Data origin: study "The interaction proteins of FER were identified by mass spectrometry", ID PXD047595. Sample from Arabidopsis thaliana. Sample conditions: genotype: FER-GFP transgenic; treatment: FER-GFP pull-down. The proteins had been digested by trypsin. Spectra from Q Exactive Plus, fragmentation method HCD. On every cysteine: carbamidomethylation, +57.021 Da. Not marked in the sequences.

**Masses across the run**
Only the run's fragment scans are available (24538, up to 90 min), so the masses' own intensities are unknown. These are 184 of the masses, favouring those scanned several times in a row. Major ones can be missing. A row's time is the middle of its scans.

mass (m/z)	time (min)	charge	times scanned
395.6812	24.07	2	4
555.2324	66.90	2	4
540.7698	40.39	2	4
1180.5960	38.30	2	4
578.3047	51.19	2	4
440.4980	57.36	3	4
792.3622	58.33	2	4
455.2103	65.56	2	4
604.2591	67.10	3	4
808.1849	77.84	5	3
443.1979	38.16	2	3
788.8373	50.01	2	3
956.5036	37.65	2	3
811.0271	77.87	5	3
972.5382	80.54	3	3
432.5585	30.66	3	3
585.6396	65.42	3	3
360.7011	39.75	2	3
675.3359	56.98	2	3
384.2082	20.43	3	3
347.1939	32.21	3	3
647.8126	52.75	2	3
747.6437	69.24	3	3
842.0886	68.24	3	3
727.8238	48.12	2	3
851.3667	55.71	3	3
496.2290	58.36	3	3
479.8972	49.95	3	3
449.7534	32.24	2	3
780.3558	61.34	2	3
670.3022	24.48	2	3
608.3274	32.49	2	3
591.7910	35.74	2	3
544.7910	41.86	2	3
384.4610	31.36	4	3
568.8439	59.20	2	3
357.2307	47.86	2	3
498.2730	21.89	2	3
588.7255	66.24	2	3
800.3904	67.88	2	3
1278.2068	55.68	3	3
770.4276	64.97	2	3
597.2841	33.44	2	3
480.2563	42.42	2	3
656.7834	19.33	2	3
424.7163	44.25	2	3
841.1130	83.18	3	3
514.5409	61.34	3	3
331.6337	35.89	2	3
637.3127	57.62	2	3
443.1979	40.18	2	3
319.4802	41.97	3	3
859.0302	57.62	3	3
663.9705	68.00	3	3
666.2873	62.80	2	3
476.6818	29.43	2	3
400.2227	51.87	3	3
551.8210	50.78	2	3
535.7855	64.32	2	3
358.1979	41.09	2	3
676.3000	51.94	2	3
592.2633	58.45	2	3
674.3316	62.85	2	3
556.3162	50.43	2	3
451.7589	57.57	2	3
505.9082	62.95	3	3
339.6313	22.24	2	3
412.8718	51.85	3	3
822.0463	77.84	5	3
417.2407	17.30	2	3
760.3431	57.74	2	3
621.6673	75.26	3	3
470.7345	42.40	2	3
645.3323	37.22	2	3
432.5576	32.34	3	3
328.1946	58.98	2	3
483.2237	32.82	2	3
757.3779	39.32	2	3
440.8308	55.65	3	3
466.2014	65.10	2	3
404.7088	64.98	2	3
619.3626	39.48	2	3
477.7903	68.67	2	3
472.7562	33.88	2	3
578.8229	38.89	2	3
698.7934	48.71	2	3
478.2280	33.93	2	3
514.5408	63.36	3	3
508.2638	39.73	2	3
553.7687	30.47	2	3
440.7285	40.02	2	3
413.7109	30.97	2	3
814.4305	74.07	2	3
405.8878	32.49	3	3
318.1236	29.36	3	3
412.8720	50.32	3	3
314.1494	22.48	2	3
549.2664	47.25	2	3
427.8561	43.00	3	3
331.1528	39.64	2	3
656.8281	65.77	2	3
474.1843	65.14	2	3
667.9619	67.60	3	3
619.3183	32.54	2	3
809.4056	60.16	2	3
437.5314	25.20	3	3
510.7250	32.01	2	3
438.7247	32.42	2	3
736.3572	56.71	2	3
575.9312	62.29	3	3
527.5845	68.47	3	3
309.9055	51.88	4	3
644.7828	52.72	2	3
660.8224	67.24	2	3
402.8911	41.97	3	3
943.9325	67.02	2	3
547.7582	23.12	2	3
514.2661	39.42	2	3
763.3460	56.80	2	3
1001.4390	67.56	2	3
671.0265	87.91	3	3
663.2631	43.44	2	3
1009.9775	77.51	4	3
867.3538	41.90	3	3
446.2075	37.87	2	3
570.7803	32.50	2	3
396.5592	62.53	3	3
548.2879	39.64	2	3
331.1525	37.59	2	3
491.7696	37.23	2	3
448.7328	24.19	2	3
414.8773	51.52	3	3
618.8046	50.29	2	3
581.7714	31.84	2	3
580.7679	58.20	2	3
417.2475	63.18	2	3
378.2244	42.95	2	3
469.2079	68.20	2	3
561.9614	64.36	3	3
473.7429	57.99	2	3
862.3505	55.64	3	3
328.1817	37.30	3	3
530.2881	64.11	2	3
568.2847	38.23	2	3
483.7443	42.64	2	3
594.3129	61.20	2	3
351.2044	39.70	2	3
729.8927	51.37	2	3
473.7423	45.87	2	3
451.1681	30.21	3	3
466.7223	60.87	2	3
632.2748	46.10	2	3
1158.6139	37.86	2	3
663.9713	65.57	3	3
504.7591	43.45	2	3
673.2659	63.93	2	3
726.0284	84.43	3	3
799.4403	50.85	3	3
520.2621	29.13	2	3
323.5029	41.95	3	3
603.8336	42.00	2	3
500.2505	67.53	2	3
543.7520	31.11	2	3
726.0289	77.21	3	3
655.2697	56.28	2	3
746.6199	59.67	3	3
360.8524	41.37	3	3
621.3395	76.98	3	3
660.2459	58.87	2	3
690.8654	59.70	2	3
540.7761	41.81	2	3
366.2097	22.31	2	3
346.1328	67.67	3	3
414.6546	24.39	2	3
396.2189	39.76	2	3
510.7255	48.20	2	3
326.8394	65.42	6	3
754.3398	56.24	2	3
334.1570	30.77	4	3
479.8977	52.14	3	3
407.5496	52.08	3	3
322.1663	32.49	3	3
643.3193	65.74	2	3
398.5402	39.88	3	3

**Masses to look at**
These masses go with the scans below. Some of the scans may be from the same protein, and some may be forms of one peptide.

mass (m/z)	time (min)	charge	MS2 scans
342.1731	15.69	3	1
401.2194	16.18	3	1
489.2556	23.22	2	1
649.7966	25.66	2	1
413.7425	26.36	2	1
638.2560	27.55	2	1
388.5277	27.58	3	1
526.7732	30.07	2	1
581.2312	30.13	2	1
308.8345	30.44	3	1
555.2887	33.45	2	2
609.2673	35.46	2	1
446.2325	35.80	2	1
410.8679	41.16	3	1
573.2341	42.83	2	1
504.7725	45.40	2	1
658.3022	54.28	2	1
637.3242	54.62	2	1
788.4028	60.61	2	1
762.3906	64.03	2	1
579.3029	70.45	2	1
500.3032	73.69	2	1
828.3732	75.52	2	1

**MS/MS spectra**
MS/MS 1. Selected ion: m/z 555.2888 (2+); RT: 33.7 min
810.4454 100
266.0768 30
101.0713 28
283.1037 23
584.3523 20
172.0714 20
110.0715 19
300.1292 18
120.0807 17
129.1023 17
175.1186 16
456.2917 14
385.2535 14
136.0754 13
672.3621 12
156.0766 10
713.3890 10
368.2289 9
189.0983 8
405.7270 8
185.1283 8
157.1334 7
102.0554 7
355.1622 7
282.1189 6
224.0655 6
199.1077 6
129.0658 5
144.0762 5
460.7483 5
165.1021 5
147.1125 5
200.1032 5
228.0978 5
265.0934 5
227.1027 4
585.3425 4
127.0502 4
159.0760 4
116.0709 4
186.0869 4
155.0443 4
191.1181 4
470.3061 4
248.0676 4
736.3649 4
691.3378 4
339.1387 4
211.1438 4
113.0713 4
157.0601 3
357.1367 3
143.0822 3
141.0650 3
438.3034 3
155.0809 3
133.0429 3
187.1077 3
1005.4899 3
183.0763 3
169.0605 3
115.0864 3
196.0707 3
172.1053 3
Annotated peaks: y1 at 175.1186 | y3 at 385.2535 | y4 at 456.2917 | y5 at 584.3523 | y6 at 713.3890 | y7 at 810.4454 | y7++ at 405.7270 | b2 at 172.0714 | b3 at 300.1292 | y3-NH3 at 368.2289 | y8-H2O++ at 460.7483 | b2-NH3 at 155.0443 | b3-H2O at 282.1189 | b3-NH3 at 283.1037 | a2 at 144.0762 | int(GQ) at 186.0869 | int(PE-CO) at 199.1077 | int(QA) at 200.1032 | int(PL) at 211.1438 | int(PE) at 227.1027 | int(QPE) at 355.1622 | imm(Q) at 101.0713 | imm(E) at 102.0554
Interpretation: NGQPEQAPLR
Assignment confidence: 0.99
Source protein: PYK10-binding protein 1 (PBP1, O04314)

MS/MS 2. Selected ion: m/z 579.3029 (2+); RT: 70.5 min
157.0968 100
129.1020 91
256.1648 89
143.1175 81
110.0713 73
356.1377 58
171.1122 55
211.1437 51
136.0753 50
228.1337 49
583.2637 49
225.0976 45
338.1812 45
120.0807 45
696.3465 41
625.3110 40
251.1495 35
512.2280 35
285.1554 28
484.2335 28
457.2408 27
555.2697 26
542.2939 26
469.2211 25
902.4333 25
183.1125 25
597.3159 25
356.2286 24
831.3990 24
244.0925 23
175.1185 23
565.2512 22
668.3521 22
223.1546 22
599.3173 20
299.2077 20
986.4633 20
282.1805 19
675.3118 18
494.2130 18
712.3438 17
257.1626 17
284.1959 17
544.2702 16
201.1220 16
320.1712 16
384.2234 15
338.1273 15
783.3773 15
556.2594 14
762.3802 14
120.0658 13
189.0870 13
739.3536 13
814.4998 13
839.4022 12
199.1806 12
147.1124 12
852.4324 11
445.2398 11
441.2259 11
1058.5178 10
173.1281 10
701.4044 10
Annotated peaks: y1 at 120.0658 | y4 at 457.2408 | y5 at 544.2702 | y6 at 675.3118 | y8 at 831.3990 | y9 at 902.4333 | y11 at 1058.5178 | b2 at 157.0968 | b3 at 256.1648 | b5 at 384.2234 | y2-H2O at 189.0870 | a2 at 129.1020 | a5 at 356.2286 | int(GVA) at 228.1337 | int(GVAG) at 285.1554 | int(SHI-H2O) at 320.1712 | int(MSH-H2O) at 338.1273 | int(SHI) at 338.1812 | int(MSH) at 356.1377 | int(MSHI) at 469.2211 | imm(H) at 110.0713
Interpretation: VGVAGVMSHIST
Assignment confidence: 0.99
Source protein: Phosphoglycerate kinase 1, chloroplastic (PGK1, Q9LD57) (or a close relative)

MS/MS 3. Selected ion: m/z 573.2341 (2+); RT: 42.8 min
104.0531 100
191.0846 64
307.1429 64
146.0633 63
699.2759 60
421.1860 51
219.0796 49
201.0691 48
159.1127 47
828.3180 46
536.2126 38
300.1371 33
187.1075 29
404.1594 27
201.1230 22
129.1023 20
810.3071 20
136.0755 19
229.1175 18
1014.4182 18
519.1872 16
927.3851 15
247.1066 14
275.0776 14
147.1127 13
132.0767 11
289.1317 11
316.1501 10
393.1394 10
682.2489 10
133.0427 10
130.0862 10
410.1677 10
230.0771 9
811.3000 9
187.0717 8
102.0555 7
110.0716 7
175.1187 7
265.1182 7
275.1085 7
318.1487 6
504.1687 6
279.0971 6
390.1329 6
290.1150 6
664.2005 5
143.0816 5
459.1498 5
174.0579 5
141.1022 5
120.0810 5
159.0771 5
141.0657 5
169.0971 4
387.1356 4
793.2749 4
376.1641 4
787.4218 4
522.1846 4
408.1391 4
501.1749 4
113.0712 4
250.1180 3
Annotated peaks: y1 at 147.1127 | y2 at 307.1429 | y3 at 421.1860 | y4 at 536.2126 | y5 at 699.2759 | y6 at 828.3180 | y7 at 927.3851 | y8 at 1014.4182 | b2 at 219.0796 | b3 at 318.1487 | y1-H2O at 129.1023 | y1-NH3 at 130.0862 | y2-H2O at 289.1317 | y2-NH3 at 290.1150 | y3-NH3 at 404.1594 | y4-NH3 at 519.1872 | y5-NH3 at 682.2489 | y6-H2O at 810.3071 | b2-H2O at 201.0691 | b3-H2O at 300.1371 | a2 at 191.0846 | int(SV-CO) at 159.1127 | int(SV-H2O) at 169.0971 | int(SV) at 187.1075 | int(VE-CO) at 201.1230 | int(VE) at 229.1175 | int(DN) at 230.0771 | int(YD) at 279.0971 | int(SVE) at 316.1501 | int(YDN) at 393.1394 | int(EYD) at 408.1391 | int(EYDN) at 522.1846 | imm(E) at 102.0555 | imm(M) at 104.0531 | imm(C(cam)) at 133.0427 | imm(Y) at 136.0755
Interpretation: MSVEYDNCK
Assignment confidence: 0.99
Source protein: Chaperonin 60 subunit beta 2, chloroplastic (CPN60B2, Q9LJE4)

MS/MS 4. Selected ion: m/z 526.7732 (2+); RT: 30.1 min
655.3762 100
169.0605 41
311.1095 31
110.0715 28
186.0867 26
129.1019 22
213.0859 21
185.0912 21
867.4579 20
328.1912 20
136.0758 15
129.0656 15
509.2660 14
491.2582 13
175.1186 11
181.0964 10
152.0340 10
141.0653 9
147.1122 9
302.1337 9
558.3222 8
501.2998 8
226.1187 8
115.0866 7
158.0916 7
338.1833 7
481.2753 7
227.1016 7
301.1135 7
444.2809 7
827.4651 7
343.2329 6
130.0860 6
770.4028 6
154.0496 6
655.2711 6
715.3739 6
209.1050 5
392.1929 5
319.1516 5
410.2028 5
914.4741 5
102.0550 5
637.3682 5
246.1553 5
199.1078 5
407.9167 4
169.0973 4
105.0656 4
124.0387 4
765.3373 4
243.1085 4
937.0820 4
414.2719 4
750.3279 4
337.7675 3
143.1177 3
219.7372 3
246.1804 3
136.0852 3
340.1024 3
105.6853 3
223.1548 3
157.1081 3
Annotated peaks: y1 at 147.1122 | y2 at 246.1804 | y4 at 444.2809 | y5 at 501.2998 | y6 at 558.3222 | y7 at 655.3762 | y7++ at 328.1912 | y8 at 770.4028 | y9 at 867.4579 | b2 at 186.0867 | y1-H2O at 129.1019 | y1-NH3 at 130.0860 | y7-H2O at 637.3682 | b2-NH3 at 169.0605 | a2 at 158.0916 | int(PGGPT) at 410.2028
Interpretation: GQPDPGGPTVK
Assignment confidence: 0.99
Source protein: UPF0603 protein At1g54780, chloroplastic (At1g54780, Q9ZVL6)

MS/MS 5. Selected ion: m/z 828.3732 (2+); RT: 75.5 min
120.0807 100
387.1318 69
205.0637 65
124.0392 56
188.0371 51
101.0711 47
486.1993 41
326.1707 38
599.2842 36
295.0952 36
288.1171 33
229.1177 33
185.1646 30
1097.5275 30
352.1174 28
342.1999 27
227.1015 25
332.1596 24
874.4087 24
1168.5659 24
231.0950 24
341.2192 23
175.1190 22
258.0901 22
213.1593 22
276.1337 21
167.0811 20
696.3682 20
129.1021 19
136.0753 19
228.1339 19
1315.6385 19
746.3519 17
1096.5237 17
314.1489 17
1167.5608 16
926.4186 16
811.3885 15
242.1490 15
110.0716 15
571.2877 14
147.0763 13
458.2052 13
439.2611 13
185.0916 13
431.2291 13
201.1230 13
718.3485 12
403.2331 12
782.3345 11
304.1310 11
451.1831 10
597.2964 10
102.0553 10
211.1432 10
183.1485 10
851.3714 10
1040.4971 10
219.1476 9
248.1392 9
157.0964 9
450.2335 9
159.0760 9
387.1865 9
Annotated peaks: y2 at 295.0952 | y3 at 352.1174 | y4 at 451.1831 | y7 at 782.3345 | b2 at 258.0901 | b3 at 387.1318 | b4 at 486.1993 | b5 at 599.2842 | b6 at 746.3519 | b7 at 874.4087 | y2-CH4SO at 231.0950 | y3-CH4SO at 288.1171 | y4-CH4SO at 387.1865 | a4 at 458.2052 | a5 at 571.2877 | int(VGM(ox)) at 304.1310 | int(PSF-H2O) at 314.1489 | int(PEV) at 326.1707 | int(PSF) at 332.1596 | int(EVL) at 342.1999 | int(PSFV) at 431.2291 | imm(Q) at 101.0711 | imm(E) at 102.0553 | imm(F) at 120.0807
Interpretation: CPEVLFQPSFVGM(ox)E
Assignment confidence: 0.99
Source protein: Actin-8 (ACT8, Q96293) (or a close relative)

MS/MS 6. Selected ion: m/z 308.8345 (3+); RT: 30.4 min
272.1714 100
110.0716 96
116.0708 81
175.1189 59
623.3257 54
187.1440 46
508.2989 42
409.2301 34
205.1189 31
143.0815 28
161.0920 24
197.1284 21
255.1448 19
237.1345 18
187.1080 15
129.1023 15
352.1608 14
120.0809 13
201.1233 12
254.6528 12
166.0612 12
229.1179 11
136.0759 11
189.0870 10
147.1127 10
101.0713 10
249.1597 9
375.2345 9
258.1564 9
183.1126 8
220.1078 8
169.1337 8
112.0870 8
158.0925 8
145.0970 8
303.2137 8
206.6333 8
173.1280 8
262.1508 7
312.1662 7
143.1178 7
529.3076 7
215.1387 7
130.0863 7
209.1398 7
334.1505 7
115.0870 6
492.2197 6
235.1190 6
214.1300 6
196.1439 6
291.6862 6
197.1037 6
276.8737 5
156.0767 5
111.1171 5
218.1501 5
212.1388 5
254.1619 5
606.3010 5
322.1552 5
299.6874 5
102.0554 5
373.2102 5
Annotated peaks: y1 at 175.1189 | y2 at 272.1714 | y3 at 409.2301 | y3++ at 205.1189 | y4 at 508.2989 | y4++ at 254.6528 | y5 at 623.3257 | y5++ at 312.1662 | b2 at 189.0870 | y1-NH3 at 158.0925 | y2-H2O at 254.1619 | y2-NH3 at 255.1448 | y5-NH3 at 606.3010 | a2 at 161.0920 | int(TL-CO) at 187.1440 | int(TL-H2O) at 197.1284 | int(LD-CO) at 201.1233 | int(VH-CO) at 209.1398 | int(TL) at 215.1387 | int(LD) at 229.1179 | int(HP) at 235.1190 | int(VH) at 237.1345 | int(DVH) at 352.1608 | imm(H) at 110.0716 | imm(R-NH3) at 112.0870
Interpretation: STLDVHPR
Assignment confidence: 0.99
Source protein: Outer envelope pore protein 37, chloroplastic (OEP37, O80565)

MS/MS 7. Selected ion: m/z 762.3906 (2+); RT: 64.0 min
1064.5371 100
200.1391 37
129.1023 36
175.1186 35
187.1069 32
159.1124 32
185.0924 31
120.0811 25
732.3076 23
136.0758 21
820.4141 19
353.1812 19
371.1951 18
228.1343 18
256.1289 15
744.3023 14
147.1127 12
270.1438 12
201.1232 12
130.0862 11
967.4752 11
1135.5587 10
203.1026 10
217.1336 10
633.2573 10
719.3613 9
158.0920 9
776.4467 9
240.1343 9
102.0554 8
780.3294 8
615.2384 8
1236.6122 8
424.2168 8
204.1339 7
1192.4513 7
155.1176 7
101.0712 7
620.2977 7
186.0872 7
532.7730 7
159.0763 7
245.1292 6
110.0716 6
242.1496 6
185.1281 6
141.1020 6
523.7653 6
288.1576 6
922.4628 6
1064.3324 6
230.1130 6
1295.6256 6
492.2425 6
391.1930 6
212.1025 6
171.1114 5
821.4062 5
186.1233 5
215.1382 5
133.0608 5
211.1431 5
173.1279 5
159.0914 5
Annotated peaks: y1 at 175.1186 | y3 at 391.1930 | y4 at 492.2425 | y5 at 620.2977 | y6 at 719.3613 | y7 at 820.4141 | y8 at 967.4752 | y9 at 1064.5371 | y9++ at 532.7730 | y10 at 1135.5587 | y11 at 1236.6122 | b2 at 187.1069 | b3 at 288.1576 | y1-NH3 at 158.0920 | y9-H2O++ at 523.7653 | b3-H2O at 270.1438 | b4-H2O at 371.1951 | a2 at 159.1124 | int(VT-CO) at 173.1279 | int(TT-H2O) at 185.0924 | int(VQ-CO) at 200.1391 | int(VT) at 201.1232 | int(TT) at 203.1026 | int(QT-H2O) at 212.1025 | int(PF-CO) at 217.1336 | int(VQ) at 228.1343 | int(QT) at 230.1130 | int(PF) at 245.1292 | imm(Q) at 101.0712 | imm(E) at 102.0554 | imm(F) at 120.0811
Interpretation: SVTTAPFTVQTSER
Assignment confidence: 0.99
Source protein: NADPH-dependent thioredoxin reductase 3 (NTRC, O22229)

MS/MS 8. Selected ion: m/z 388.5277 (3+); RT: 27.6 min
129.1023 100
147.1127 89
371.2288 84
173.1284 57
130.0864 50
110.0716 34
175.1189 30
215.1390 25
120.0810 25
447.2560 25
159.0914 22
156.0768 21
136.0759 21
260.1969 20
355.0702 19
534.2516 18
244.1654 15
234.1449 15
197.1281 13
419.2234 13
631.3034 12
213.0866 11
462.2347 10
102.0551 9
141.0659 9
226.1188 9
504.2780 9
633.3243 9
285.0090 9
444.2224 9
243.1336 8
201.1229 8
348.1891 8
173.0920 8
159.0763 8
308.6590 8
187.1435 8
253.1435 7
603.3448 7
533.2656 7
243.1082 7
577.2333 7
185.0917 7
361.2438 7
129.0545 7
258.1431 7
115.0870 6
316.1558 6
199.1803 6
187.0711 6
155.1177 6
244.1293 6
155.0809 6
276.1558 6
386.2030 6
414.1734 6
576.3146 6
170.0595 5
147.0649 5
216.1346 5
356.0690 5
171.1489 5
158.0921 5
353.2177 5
Annotated peaks: y1 at 147.1127 | y2 at 234.1449 | y3 at 348.1891 | y4 at 419.2234 | y5 at 534.2516 | y6 at 631.3034 | y6++ at 316.1558 | b2 at 187.0711 | b4 at 462.2347 | y1-H2O at 129.1023 | y1-NH3 at 130.0864 | y2-H2O at 216.1346 | b4-H2O at 444.2224 | a2 at 159.0763 | imm(F) at 120.0810
Interpretation: ADKFAPDANSK
Assignment confidence: 0.99
Source protein: Phosphoglycerate kinase 1, chloroplastic (PGK1, Q9LD57) (or a close relative)

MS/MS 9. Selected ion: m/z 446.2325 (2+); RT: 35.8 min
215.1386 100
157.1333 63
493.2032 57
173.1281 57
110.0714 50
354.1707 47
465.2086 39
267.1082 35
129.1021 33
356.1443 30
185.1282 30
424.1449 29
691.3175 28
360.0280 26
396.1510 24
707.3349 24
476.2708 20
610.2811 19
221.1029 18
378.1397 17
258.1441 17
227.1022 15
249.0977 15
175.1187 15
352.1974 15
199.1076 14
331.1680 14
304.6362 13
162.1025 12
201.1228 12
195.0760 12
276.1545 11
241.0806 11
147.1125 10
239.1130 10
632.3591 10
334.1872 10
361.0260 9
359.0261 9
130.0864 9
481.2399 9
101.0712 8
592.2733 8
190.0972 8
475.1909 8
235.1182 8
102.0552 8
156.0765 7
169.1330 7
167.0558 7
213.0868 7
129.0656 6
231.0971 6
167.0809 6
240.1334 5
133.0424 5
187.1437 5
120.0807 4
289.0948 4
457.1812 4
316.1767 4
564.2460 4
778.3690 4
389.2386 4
Annotated peaks: y2 at 215.1386 | y3 at 352.1974 | y4 at 481.2399 | y5 at 610.2811 | y6 at 707.3349 | y6++ at 354.1707 | y7 at 778.3690 | b2 at 185.1282 | y3-H2O at 334.1872 | y5-H2O at 592.2733 | a2 at 157.1333 | int(PEE) at 356.1443 | int(EEH-H2O) at 378.1397 | int(EEH) at 396.1510 | int(PEEH) at 493.2032 | imm(E) at 102.0552 | imm(H) at 110.0714
Interpretation: IAPEEHPV
Assignment confidence: 0.99
Source protein: Actin-8 (ACT8, Q96293) (or a close relative)

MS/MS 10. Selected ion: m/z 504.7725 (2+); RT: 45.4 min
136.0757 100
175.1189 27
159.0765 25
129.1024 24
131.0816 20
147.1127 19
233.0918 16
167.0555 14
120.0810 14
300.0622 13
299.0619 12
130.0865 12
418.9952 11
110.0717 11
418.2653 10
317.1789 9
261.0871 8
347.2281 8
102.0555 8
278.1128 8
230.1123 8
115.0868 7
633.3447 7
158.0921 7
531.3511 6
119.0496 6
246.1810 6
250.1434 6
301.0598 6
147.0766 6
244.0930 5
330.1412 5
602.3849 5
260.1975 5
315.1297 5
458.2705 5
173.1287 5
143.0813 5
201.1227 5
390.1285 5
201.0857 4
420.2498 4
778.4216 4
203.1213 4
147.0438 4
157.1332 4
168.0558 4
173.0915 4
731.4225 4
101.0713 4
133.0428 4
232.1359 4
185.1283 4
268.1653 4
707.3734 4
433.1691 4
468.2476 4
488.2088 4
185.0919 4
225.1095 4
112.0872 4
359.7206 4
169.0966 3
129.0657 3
Annotated peaks: y1 at 147.1127 | y2 at 246.1810 | y3 at 347.2281 | y4 at 418.2653 | y5 at 531.3511 | y6 at 602.3849 | y7 at 731.4225 | b2 at 278.1128 | y1-H2O at 129.1024 | y1-NH3 at 130.0865 | y4-NH3++ at 201.1227 | b2-NH3 at 261.0871 | b3-NH3 at 390.1285 | int(NEA) at 315.1297 | imm(E) at 102.0555 | imm(Y) at 136.0757
Interpretation: YNEAIATVK
Assignment confidence: 0.99
Source protein: Chaperone protein dnaJ 50 (C50, Q8GUN6)

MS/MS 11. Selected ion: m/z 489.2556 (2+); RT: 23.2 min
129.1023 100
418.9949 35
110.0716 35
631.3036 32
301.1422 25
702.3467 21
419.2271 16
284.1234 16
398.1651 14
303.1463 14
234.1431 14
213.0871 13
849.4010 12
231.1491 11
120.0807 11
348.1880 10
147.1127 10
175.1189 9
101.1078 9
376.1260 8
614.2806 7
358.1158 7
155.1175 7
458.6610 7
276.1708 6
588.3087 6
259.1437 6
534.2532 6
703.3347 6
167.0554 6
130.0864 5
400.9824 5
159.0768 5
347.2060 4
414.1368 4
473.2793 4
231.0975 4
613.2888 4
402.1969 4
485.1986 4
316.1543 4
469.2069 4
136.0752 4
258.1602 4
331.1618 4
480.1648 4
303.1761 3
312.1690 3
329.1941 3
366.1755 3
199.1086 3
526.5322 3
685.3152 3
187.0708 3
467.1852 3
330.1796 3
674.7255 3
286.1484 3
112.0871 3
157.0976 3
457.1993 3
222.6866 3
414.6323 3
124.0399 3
Relative to scan 8, this peptide measures about 186.06 Da lighter. Shared peaks include scan 8's y1, y2, y3, y4, y5, y6 and y6++. Shifted by that mass: that scan's b4 to 276.1708 (b2 here).
Annotated peaks: y1 at 147.1127 | y2 at 234.1431 | y3 at 348.1880 | y4 at 419.2271 | y5 at 534.2532 | y6 at 631.3036 | y6++ at 316.1543 | y7 at 702.3467 | y8 at 849.4010 | b2 at 276.1708 | b3 at 347.2060 | y1-H2O at 129.1023 | y1-NH3 at 130.0864 | y3-NH3 at 331.1618 | y4-NH3 at 402.1969 | y6-NH3 at 614.2806 | y7-NH3 at 685.3152 | b2-H2O at 258.1602 | b2-NH3 at 259.1437 | b3-H2O at 329.1941 | b3-NH3 at 330.1796 | b6-NH3 at 613.2888 | a1 at 101.1078 | int(APD) at 284.1234 | int(PDAN) at 398.1651 | int(PDANS) at 485.1986 | imm(F) at 120.0807
Interpretation: KFAPDANSK
Assignment confidence: 0.99
Source protein: Phosphoglycerate kinase 1, chloroplastic (PGK1, Q9LD57) (or a close relative)

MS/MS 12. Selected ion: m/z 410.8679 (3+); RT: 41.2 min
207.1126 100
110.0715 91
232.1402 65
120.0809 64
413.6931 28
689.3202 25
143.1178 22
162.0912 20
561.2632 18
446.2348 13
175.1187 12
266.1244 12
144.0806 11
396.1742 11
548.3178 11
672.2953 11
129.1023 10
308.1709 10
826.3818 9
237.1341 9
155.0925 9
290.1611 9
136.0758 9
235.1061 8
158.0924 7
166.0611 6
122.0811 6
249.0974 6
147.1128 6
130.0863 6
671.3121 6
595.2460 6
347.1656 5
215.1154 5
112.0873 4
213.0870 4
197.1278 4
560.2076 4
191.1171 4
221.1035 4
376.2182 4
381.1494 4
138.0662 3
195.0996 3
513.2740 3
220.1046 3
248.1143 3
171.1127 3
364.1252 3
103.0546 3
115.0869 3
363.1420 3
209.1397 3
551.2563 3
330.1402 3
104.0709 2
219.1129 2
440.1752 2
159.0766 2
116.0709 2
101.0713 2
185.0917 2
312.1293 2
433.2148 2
Annotated peaks: y1 at 175.1187 | y2 at 232.1402 | y3 at 347.1656 | y4 at 446.2348 | y5 at 561.2632 | y6 at 689.3202 | y7 at 826.3818 | y7++ at 413.6931 | b2 at 235.1061 | y1-NH3 at 158.0924 | y2-NH3 at 215.1154 | y3-NH3 at 330.1402 | y6-H2O at 671.3121 | y6-NH3 at 672.2953 | a2 at 207.1126 | int(AV-CO) at 143.1178 | int(AV) at 171.1127 | int(FA-CO) at 191.1171 | int(VH-CO) at 209.1397 | int(FA) at 219.1129 | int(VH) at 237.1341 | int(HQ) at 266.1244 | int(AVH) at 308.1709 | int(HQD) at 381.1494 | imm(Q) at 101.0713 | imm(H) at 110.0715 | imm(R-NH3) at 112.0873 | imm(F) at 120.0809
Interpretation: SFAVHQDVDGR
Assignment confidence: 0.99
Source protein: Ketol-acid reductoisomerase, chloroplastic (At3g58610, Q05758)

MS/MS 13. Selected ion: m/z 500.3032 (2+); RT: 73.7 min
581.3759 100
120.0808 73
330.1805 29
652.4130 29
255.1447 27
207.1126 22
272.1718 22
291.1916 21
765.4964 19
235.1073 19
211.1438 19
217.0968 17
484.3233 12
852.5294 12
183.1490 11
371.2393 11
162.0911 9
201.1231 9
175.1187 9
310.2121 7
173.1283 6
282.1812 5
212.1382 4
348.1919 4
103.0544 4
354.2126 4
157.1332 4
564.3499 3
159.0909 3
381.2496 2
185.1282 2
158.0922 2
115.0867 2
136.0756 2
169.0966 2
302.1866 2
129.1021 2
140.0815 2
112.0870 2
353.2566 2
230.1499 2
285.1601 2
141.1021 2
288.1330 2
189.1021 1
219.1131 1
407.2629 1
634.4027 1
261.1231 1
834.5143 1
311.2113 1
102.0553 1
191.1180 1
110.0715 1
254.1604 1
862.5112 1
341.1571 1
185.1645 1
Annotated peaks: y1 at 175.1187 | y2 at 272.1718 | y3 at 371.2393 | y4 at 484.3233 | y5 at 581.3759 | y5++ at 291.1916 | y6 at 652.4130 | y7 at 765.4964 | y8 at 852.5294 | b2 at 235.1073 | b3 at 348.1919 | y1-NH3 at 158.0922 | y2-H2O at 254.1604 | y2-NH3 at 255.1447 | y3-NH3 at 354.2126 | y5-NH3 at 564.3499 | y8-H2O at 834.5143 | b2-H2O at 217.0968 | b3-H2O at 330.1805 | a2 at 207.1126 | int(AP-CO) at 141.1021 | int(LA-CO) at 157.1332 | int(AP) at 169.0966 | int(SL-CO) at 173.1283 | int(PL-CO) at 183.1490 | int(LA) at 185.1282 | int(SL) at 201.1231 | int(PL) at 211.1438 | int(LAP) at 282.1812 | int(PLV) at 310.2121 | int(APLV) at 381.2496 | int(PLVP) at 407.2629 | imm(R-NH3) at 112.0870 | imm(F) at 120.0808
Interpretation: FSLAPLVPR
Assignment confidence: 0.99
Source protein: Phosphoglycerate kinase 1, chloroplastic (PGK1, Q9LD57) (or a close relative)

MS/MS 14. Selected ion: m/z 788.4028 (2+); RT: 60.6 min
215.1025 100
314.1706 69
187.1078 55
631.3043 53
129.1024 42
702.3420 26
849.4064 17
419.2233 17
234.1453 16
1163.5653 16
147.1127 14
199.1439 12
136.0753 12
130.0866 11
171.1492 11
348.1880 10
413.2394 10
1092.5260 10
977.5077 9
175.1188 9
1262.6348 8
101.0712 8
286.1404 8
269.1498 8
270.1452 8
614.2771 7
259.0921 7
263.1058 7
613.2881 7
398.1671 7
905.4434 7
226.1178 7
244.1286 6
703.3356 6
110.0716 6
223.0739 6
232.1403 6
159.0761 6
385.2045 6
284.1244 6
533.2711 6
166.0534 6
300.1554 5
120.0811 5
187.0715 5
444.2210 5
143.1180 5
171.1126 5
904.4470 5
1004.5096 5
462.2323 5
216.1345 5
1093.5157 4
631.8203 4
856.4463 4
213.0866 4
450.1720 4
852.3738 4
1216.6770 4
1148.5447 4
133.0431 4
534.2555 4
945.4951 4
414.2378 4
Compared with scan 8, the neutral mass is about 412.23 Da heavier. Recurring here: scan 8's y1, y2, y3, y4, y5 and y6.
Annotated peaks: y1 at 147.1127 | y2 at 234.1453 | y3 at 348.1880 | y4 at 419.2233 | y5 at 534.2555 | y6 at 631.3043 | y7 at 702.3420 | y8 at 849.4064 | y9 at 977.5077 | y10 at 1092.5260 | y11 at 1163.5653 | y12 at 1262.6348 | y12++ at 631.8203 | b2 at 215.1025 | b3 at 314.1706 | b4 at 413.2394 | b9 at 945.4951 | y1-H2O at 129.1024 | y1-NH3 at 130.0866 | y2-H2O at 216.1345 | y6-H2O at 613.2881 | y6-NH3 at 614.2771 | b8-H2O at 856.4463 | a2 at 187.1078 | int(VA-CO) at 143.1180 | int(AD-CO) at 159.0761 | int(VA) at 171.1126 | int(VV-CO) at 171.1492 | int(AD) at 187.0715 | int(VV) at 199.1439 | int(PD) at 213.0866 | int(DK) at 244.1286 | int(APD) at 284.1244 | int(VAD) at 286.1404 | int(PDAN) at 398.1671 | int(VADK) at 414.2378 | int(ADKF) at 462.2323 | imm(F) at 120.0811
Interpretation: DVVVADKFAPDANSK
Assignment confidence: 0.99
Source protein: Phosphoglycerate kinase 1, chloroplastic (PGK1, Q9LD57)

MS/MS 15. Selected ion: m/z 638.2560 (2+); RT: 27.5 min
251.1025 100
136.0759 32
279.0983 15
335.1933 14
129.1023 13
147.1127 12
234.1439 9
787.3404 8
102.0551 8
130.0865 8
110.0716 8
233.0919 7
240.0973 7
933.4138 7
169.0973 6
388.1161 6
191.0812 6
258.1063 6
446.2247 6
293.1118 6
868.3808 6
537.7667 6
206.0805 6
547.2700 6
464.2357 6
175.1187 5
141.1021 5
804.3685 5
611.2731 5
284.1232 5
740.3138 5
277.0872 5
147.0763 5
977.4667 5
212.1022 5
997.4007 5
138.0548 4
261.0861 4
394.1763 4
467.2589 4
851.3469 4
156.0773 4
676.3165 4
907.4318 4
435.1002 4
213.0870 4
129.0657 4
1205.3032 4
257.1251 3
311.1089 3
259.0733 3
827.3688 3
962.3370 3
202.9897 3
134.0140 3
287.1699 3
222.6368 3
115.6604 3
Annotated peaks: y1 at 147.1127 | y2 at 234.1439 | y3 at 335.1933 | y4 at 464.2357 | y5 at 611.2731 | y6 at 740.3138 | y7 at 868.3808 | b2 at 279.0983 | y1-H2O at 129.1023 | y1-NH3 at 130.0865 | y4-H2O at 446.2247 | y5-CH4SO at 547.2700 | y6-CH4SO at 676.3165 | y7-NH3 at 851.3469 | y8-CH4SO at 933.4138 | b2-H2O at 261.0861 | a2 at 251.1025 | int(EQ-H2O) at 240.0973 | int(EQ) at 258.1063 | int(EM(ox)-H2O) at 259.0733 | int(EM(ox)) at 277.0872 | int(YE) at 293.1118 | imm(E) at 102.0551 | imm(Y) at 136.0759
Interpretation: DYEQEM(ox)ETSK
Assignment confidence: 0.99
Source protein: Actin-8 (ACT8, Q96293) (or a close relative)

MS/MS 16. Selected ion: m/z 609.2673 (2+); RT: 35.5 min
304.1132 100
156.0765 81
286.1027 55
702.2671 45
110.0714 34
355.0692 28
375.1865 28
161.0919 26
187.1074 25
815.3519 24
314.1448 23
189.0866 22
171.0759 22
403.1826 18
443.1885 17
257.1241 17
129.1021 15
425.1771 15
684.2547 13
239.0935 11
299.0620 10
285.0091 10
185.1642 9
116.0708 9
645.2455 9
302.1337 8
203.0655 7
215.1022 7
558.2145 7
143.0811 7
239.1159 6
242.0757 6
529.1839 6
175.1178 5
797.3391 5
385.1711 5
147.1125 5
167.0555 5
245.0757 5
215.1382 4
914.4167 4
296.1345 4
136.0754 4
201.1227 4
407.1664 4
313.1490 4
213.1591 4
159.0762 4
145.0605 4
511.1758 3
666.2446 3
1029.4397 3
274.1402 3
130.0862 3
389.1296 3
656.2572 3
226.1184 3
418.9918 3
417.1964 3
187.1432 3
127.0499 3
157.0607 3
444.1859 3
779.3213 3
Annotated peaks: y1 at 156.0765 | y2 at 257.1241 | y3 at 314.1448 | y4 at 443.1885 | y5 at 558.2145 | y6 at 645.2455 | y7 at 702.2671 | y8 at 815.3519 | y9 at 914.4167 | y10 at 1029.4397 | b2 at 189.0866 | b3 at 304.1132 | b4 at 403.1826 | y2-H2O at 239.1159 | y3-H2O at 296.1345 | y4-H2O at 425.1771 | y7-H2O at 684.2547 | y8-H2O at 797.3391 | b2-H2O at 171.0759 | b3-H2O at 286.1027 | b4-H2O at 385.1711 | a2 at 161.0919 | a4 at 375.1865 | int(GS-H2O) at 127.0499 | int(GS) at 145.0605 | int(GT) at 159.0762 | int(VI-CO) at 185.1642 | int(DV-CO) at 187.1074 | int(SD) at 203.0655 | int(VI) at 213.1591 | int(DV) at 215.1022 | int(DE) at 245.0757 | int(SDV) at 302.1337 | int(GSDE) at 389.1296 | imm(H) at 110.0714
Interpretation: TSDVIGSDEGTH
Assignment confidence: 0.99
Source protein: PYK10-binding protein 1 (PBP1, O04314)

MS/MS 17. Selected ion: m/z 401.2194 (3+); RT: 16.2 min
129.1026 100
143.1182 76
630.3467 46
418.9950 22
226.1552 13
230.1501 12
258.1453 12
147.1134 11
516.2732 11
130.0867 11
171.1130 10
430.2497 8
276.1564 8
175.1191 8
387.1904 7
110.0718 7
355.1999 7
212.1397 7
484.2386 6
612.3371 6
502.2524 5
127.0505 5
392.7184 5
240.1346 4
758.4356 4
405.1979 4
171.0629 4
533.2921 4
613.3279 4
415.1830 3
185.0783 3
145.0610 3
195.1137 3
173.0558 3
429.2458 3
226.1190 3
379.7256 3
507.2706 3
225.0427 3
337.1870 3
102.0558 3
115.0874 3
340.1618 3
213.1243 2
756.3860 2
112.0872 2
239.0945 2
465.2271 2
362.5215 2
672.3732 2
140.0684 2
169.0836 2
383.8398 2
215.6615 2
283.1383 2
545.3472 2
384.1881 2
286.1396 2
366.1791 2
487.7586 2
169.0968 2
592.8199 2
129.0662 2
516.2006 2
Annotated peaks: y1 at 147.1134 | y2 at 276.1564 | y3 at 405.1979 | y4 at 533.2921 | y5 at 630.3467 | y6 at 758.4356 | y6++ at 379.7256 | y7++ at 430.2497 | y8++ at 487.7586 | y9++ at 516.2732 | b2 at 171.1130 | y1-H2O at 129.1026 | y1-NH3 at 130.0867 | y2-H2O at 258.1453 | y3-H2O at 387.1904 | y5-H2O at 612.3371 | y5-NH3 at 613.3279 | y9-H2O++ at 507.2706 | a2 at 143.1182 | int(GD-CO) at 145.0610 | int(GD) at 173.0558 | int(TK-H2O) at 212.1397 | int(KP) at 226.1552 | int(TK) at 230.1501 | int(PKE-H2O) at 337.1870 | int(PKE) at 355.1999 | int(PKEE) at 484.2386 | imm(E) at 102.0558
Interpretation: AVGDTKPKEEK
Assignment confidence: 0.99
Source protein: Uncharacterized protein (At5g53880, A0A178UMG1)

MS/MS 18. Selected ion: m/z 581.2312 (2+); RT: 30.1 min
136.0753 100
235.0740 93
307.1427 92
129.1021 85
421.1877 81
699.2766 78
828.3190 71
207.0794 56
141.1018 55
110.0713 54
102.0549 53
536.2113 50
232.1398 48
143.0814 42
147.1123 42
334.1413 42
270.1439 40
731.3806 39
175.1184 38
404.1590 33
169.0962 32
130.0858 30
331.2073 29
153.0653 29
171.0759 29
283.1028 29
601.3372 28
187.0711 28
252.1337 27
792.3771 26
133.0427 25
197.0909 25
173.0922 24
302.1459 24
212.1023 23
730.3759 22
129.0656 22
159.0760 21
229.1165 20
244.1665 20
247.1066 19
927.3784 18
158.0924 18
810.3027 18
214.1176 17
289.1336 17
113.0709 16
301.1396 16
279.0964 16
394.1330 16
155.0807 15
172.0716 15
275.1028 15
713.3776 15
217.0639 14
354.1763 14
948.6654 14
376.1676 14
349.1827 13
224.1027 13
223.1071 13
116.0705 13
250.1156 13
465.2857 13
Against scan 3, the neutral mass is about 15.99 Da heavier. The peaks in common include scan 3's y1, y2, y3, y4, y5, y6 and y7. Shifted by that mass: scan 3's b2 to 235.0740, b3 to 334.1413.
Annotated peaks: y1 at 147.1123 | y2 at 307.1427 | y3 at 421.1877 | y4 at 536.2113 | y5 at 699.2766 | y6 at 828.3190 | y7 at 927.3784 | b2 at 235.0740 | b3 at 334.1413 | y1-H2O at 129.1021 | y1-NH3 at 130.0858 | y2-H2O at 289.1336 | y3-NH3 at 404.1590 | y6-H2O at 810.3027 | b2-CH4SO at 171.0759 | b2-H2O at 217.0639 | b3-CH4SO at 270.1439 | a2 at 207.0794 | imm(E) at 102.0549 | imm(C(cam)) at 133.0427 | imm(Y) at 136.0753
Interpretation: M(ox)SVEYDNCK
Assignment confidence: 0.99
Source protein: Chaperonin 60 subunit beta 2, chloroplastic (CPN60B2, Q9LJE4)

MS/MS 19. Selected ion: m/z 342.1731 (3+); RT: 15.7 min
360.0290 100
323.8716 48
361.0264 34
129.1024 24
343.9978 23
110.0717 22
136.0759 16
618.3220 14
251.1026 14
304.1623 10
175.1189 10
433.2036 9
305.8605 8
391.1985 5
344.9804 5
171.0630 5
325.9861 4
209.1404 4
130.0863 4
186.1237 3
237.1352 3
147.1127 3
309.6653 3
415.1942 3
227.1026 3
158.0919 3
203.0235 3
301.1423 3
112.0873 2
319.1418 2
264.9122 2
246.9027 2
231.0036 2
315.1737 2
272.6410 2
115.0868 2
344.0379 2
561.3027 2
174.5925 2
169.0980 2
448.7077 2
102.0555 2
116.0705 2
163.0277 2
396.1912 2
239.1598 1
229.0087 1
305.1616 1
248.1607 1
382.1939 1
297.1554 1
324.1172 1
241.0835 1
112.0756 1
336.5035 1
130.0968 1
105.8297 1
Annotated peaks: y1 at 175.1189 | y2 at 304.1623 | y3 at 433.2036 | y4 at 561.3027 | y5 at 618.3220 | y5++ at 309.6653 | y6++ at 391.1985 | y7++ at 448.7077 | y1-NH3 at 158.0919 | y3-H2O at 415.1942 | y4-NH3++ at 272.6410 | y6-H2O++ at 382.1939 | b2-NH3 at 227.1026 | parent-NH3+++ at 336.5035 | imm(E) at 102.0555 | imm(R-NH3) at 112.0873 | imm(Y) at 136.0759
Interpretation: KDYGKEER
Assignment confidence: 0.99
Source protein: ATPase 2, plasma membrane-type (AHA2, P19456) (or a close relative)

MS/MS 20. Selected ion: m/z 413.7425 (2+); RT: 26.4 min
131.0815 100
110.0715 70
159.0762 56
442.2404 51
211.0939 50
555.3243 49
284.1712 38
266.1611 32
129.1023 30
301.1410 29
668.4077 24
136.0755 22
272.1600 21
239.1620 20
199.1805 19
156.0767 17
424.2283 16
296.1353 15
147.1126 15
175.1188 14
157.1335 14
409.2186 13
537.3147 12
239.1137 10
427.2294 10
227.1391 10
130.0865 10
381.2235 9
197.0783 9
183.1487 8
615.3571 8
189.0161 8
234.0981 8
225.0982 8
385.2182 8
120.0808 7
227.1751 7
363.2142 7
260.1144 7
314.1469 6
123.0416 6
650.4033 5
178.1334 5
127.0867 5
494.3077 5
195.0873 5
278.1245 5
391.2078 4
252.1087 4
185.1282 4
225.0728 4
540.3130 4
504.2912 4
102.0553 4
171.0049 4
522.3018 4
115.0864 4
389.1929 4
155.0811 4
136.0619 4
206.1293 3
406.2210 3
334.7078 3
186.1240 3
Annotated peaks: y1 at 147.1126 | y2 at 284.1712 | y3 at 385.2182 | y4 at 442.2404 | y5 at 555.3243 | y6 at 668.4077 | y6++ at 334.7078 | b2 at 159.0762 | b3 at 272.1600 | y1-H2O at 129.1023 | y1-NH3 at 130.0865 | y2-H2O at 266.1611 | y4-H2O at 424.2283 | y5-H2O at 537.3147 | y6-H2O at 650.4033 | a2 at 131.0815 | int(AL-CO) at 157.1335 | int(AL) at 185.1282 | int(LL-CO) at 199.1805 | int(LL) at 227.1751 | int(TH) at 239.1137 | int(GTH-H2O) at 278.1245 | int(GTH) at 296.1353 | int(LGTH) at 409.2186 | imm(H) at 110.0715
Interpretation: SALLGTHK
Assignment confidence: 0.99
Source protein: ATPase 2, plasma membrane-type (AHA2, P19456)

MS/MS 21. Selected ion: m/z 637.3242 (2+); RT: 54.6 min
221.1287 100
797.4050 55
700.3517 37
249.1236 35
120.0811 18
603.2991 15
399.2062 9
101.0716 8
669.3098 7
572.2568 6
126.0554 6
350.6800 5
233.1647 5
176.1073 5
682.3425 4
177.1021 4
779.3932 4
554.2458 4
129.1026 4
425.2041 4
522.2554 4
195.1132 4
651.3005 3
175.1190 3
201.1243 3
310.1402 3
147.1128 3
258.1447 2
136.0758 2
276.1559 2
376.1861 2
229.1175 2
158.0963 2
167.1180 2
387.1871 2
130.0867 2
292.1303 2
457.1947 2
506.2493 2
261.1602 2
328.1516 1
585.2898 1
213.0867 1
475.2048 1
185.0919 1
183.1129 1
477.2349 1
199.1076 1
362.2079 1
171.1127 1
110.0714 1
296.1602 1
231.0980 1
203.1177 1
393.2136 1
Annotated peaks: y1 at 147.1128 | y2 at 276.1559 | y4 at 506.2493 | y5 at 603.2991 | y6 at 700.3517 | y6++ at 350.6800 | y7 at 797.4050 | y7++ at 399.2062 | b2 at 249.1236 | b3 at 362.2079 | b4 at 477.2349 | y1-H2O at 129.1026 | y1-NH3 at 130.0867 | y2-H2O at 258.1447 | y3-H2O at 387.1871 | y5-H2O at 585.2898 | y6-H2O at 682.3425 | y7-H2O at 779.3932 | a2 at 221.1287 | int(PP-CO) at 167.1180 | int(PT-CO) at 171.1127 | int(DP-CO) at 185.0919 | int(PP) at 195.1132 | int(PT) at 199.1076 | int(ID-CO) at 201.1243 | int(DP) at 213.0867 | int(ID) at 229.1175 | int(TE) at 231.0980 | int(FI-CO) at 233.1647 | int(FI) at 261.1602 | int(PPT) at 296.1602 | int(DPP) at 310.1402 | int(PTE) at 328.1516 | int(FID) at 376.1861 | int(PPPT) at 393.2136 | int(PPTE) at 425.2041 | int(PTEE) at 457.1947 | int(PPPTE) at 522.2554 | int(PPTEE) at 554.2458 | int(PPPTEE) at 651.3005 | imm(F) at 120.0811
Interpretation: TFIDPPPTEEK
Assignment confidence: 0.90
Source protein: Cytochrome b-c1 complex subunit 10, mitochondrial (UCRY, Q94K78)

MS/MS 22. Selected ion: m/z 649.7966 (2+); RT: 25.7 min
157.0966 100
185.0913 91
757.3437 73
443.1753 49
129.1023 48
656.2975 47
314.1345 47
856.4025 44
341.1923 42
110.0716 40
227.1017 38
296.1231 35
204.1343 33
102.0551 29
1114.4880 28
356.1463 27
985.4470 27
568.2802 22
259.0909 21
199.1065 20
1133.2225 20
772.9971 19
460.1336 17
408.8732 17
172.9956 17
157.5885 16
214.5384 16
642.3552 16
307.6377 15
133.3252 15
Annotated peaks: y2 at 204.1343 | y3 at 341.1923 | y6 at 656.2975 | y7 at 757.3437 | y8 at 856.4025 | y9 at 985.4470 | y10 at 1114.4880 | b2 at 185.0913 | b3 at 314.1345 | b4 at 443.1753 | y1-H2O at 129.1023 | b3-H2O at 296.1231 | a2 at 157.0966 | int(PE-CO) at 199.1065 | int(PE) at 227.1017 | int(EE) at 259.0909 | int(PEE) at 356.1463 | imm(E) at 102.0551 | imm(H) at 110.0716
Interpretation: SPEEVTGEEHGK
Assignment confidence: 0.99
Source protein: PYK10-binding protein 1 (PBP1, O04314) (or a close relative)

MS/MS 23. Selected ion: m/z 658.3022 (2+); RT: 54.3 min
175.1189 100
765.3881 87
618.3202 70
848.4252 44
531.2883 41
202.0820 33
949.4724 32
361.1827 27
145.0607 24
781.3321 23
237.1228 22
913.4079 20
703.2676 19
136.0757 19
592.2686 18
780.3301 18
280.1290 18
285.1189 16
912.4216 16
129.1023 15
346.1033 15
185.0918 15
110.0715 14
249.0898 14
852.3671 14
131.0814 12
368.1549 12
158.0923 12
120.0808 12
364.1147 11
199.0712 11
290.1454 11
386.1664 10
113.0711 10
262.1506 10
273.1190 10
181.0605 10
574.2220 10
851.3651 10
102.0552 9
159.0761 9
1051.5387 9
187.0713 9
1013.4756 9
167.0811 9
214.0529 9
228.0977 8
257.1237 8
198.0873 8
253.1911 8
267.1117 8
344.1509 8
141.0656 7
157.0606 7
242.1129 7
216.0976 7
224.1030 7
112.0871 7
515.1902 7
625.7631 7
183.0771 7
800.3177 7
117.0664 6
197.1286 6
Annotated peaks: y1 at 175.1189 | y2 at 290.1454 | y3 at 361.1827 | y5 at 531.2883 | y6 at 618.3202 | y7 at 765.3881 | y8 at 912.4216 | y9 at 1013.4756 | b2 at 145.0607 | b3 at 202.0820 | y1-NH3 at 158.0923 | y2-NH3 at 273.1190 | y8-CH4SO at 848.4252 | y9-CH4SO at 949.4724 | b4-H2O at 285.1189 | b5-H2O at 386.1664 | a2 at 117.0664 | int(GT-CO) at 131.0814 | int(GT-H2O) at 141.0656 | int(GT) at 159.0761 | int(AD) at 187.0713 | int(GGT-H2O) at 198.0873 | int(GGT) at 216.0976 | int(TM(ox)) at 249.0898 | imm(R-NH3) at 112.0871 | imm(F) at 120.0808
Interpretation: SGGTTM(ox)FSGIADR
Assignment confidence: 0.99
Source protein: Actin-8 (ACT8, Q96293) (or a close relative)

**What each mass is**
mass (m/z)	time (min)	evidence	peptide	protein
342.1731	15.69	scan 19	KDYGKEER	AHA2 (or a close relative)
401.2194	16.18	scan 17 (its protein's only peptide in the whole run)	AVGDTKPKEEK	Uncharacterized protein (A0A178UMG1) (rests on one peptide)
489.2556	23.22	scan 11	KFAPDANSK	PGK1 (or a close relative)
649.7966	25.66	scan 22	SPEEVTGEEHGK	PBP1 (or a close relative)
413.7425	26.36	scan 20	SALLGTHK	AHA2
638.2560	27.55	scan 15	DYEQEM(ox)ETSK	ACT8 (or a close relative)
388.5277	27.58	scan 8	ADKFAPDANSK	PGK1 (or a close relative)
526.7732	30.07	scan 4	GQPDPGGPTVK	At1g54780
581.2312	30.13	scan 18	M(ox)SVEYDNCK	CPN60B2
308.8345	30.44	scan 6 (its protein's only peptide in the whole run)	STLDVHPR	OEP37 (rests on one peptide)
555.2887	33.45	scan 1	NGQPEQAPLR	PBP1
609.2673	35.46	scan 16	TSDVIGSDEGTH	PBP1
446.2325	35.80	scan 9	IAPEEHPV	ACT8 (or a close relative)
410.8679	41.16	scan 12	SFAVHQDVDGR	At3g58610
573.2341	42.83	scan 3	MSVEYDNCK	CPN60B2
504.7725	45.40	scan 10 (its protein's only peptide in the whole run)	YNEAIATVK	C50 (rests on one peptide)
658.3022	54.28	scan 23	SGGTTM(ox)FSGIADR	ACT8 (or a close relative)
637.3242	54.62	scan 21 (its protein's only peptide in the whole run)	TFIDPPPTEEK	UCRY (rests on one peptide)
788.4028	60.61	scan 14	DVVVADKFAPDANSK	PGK1
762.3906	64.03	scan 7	SVTTAPFTVQTSER	NTRC
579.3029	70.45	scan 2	VGVAGVMSHIST	PGK1 (or a close relative)
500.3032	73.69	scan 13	FSLAPLVPR	PGK1 (or a close relative)
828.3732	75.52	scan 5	CPEVLFQPSFVGM(ox)E	ACT8 (or a close relative)

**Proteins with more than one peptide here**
- Scans 1, 16 and 22: 3 peptides of PYK10-binding protein 1 (PBP1, O04314). These scans cover residues 47-56, 101-112 and 196-207 of its 298 residues. 1 of the peptides could also come from a close relative.
- Scans 2, 8, 11, 13 and 14: 5 peptides of Phosphoglycerate kinase 1, chloroplastic (PGK1, Q9LD57). These scans cover residues 150-158, 345-359 and 442-453 of its 481 residues. 4 of the peptides could also come from a close relative.
- Scans 5, 9, 15 and 23: 4 peptides of Actin-8 (ACT8, Q96293). These scans cover residues 98-105, 224-233, 259-272 and 302-314 of its 377 residues. Each could also come from a close relative.
- Scans 19 and 20: 2 peptides of ATPase 2, plasma membrane-type (AHA2, P19456). These scans cover residues 535-542 and 864-871 of its 948 residues. 1 of the peptides could also come from a close relative.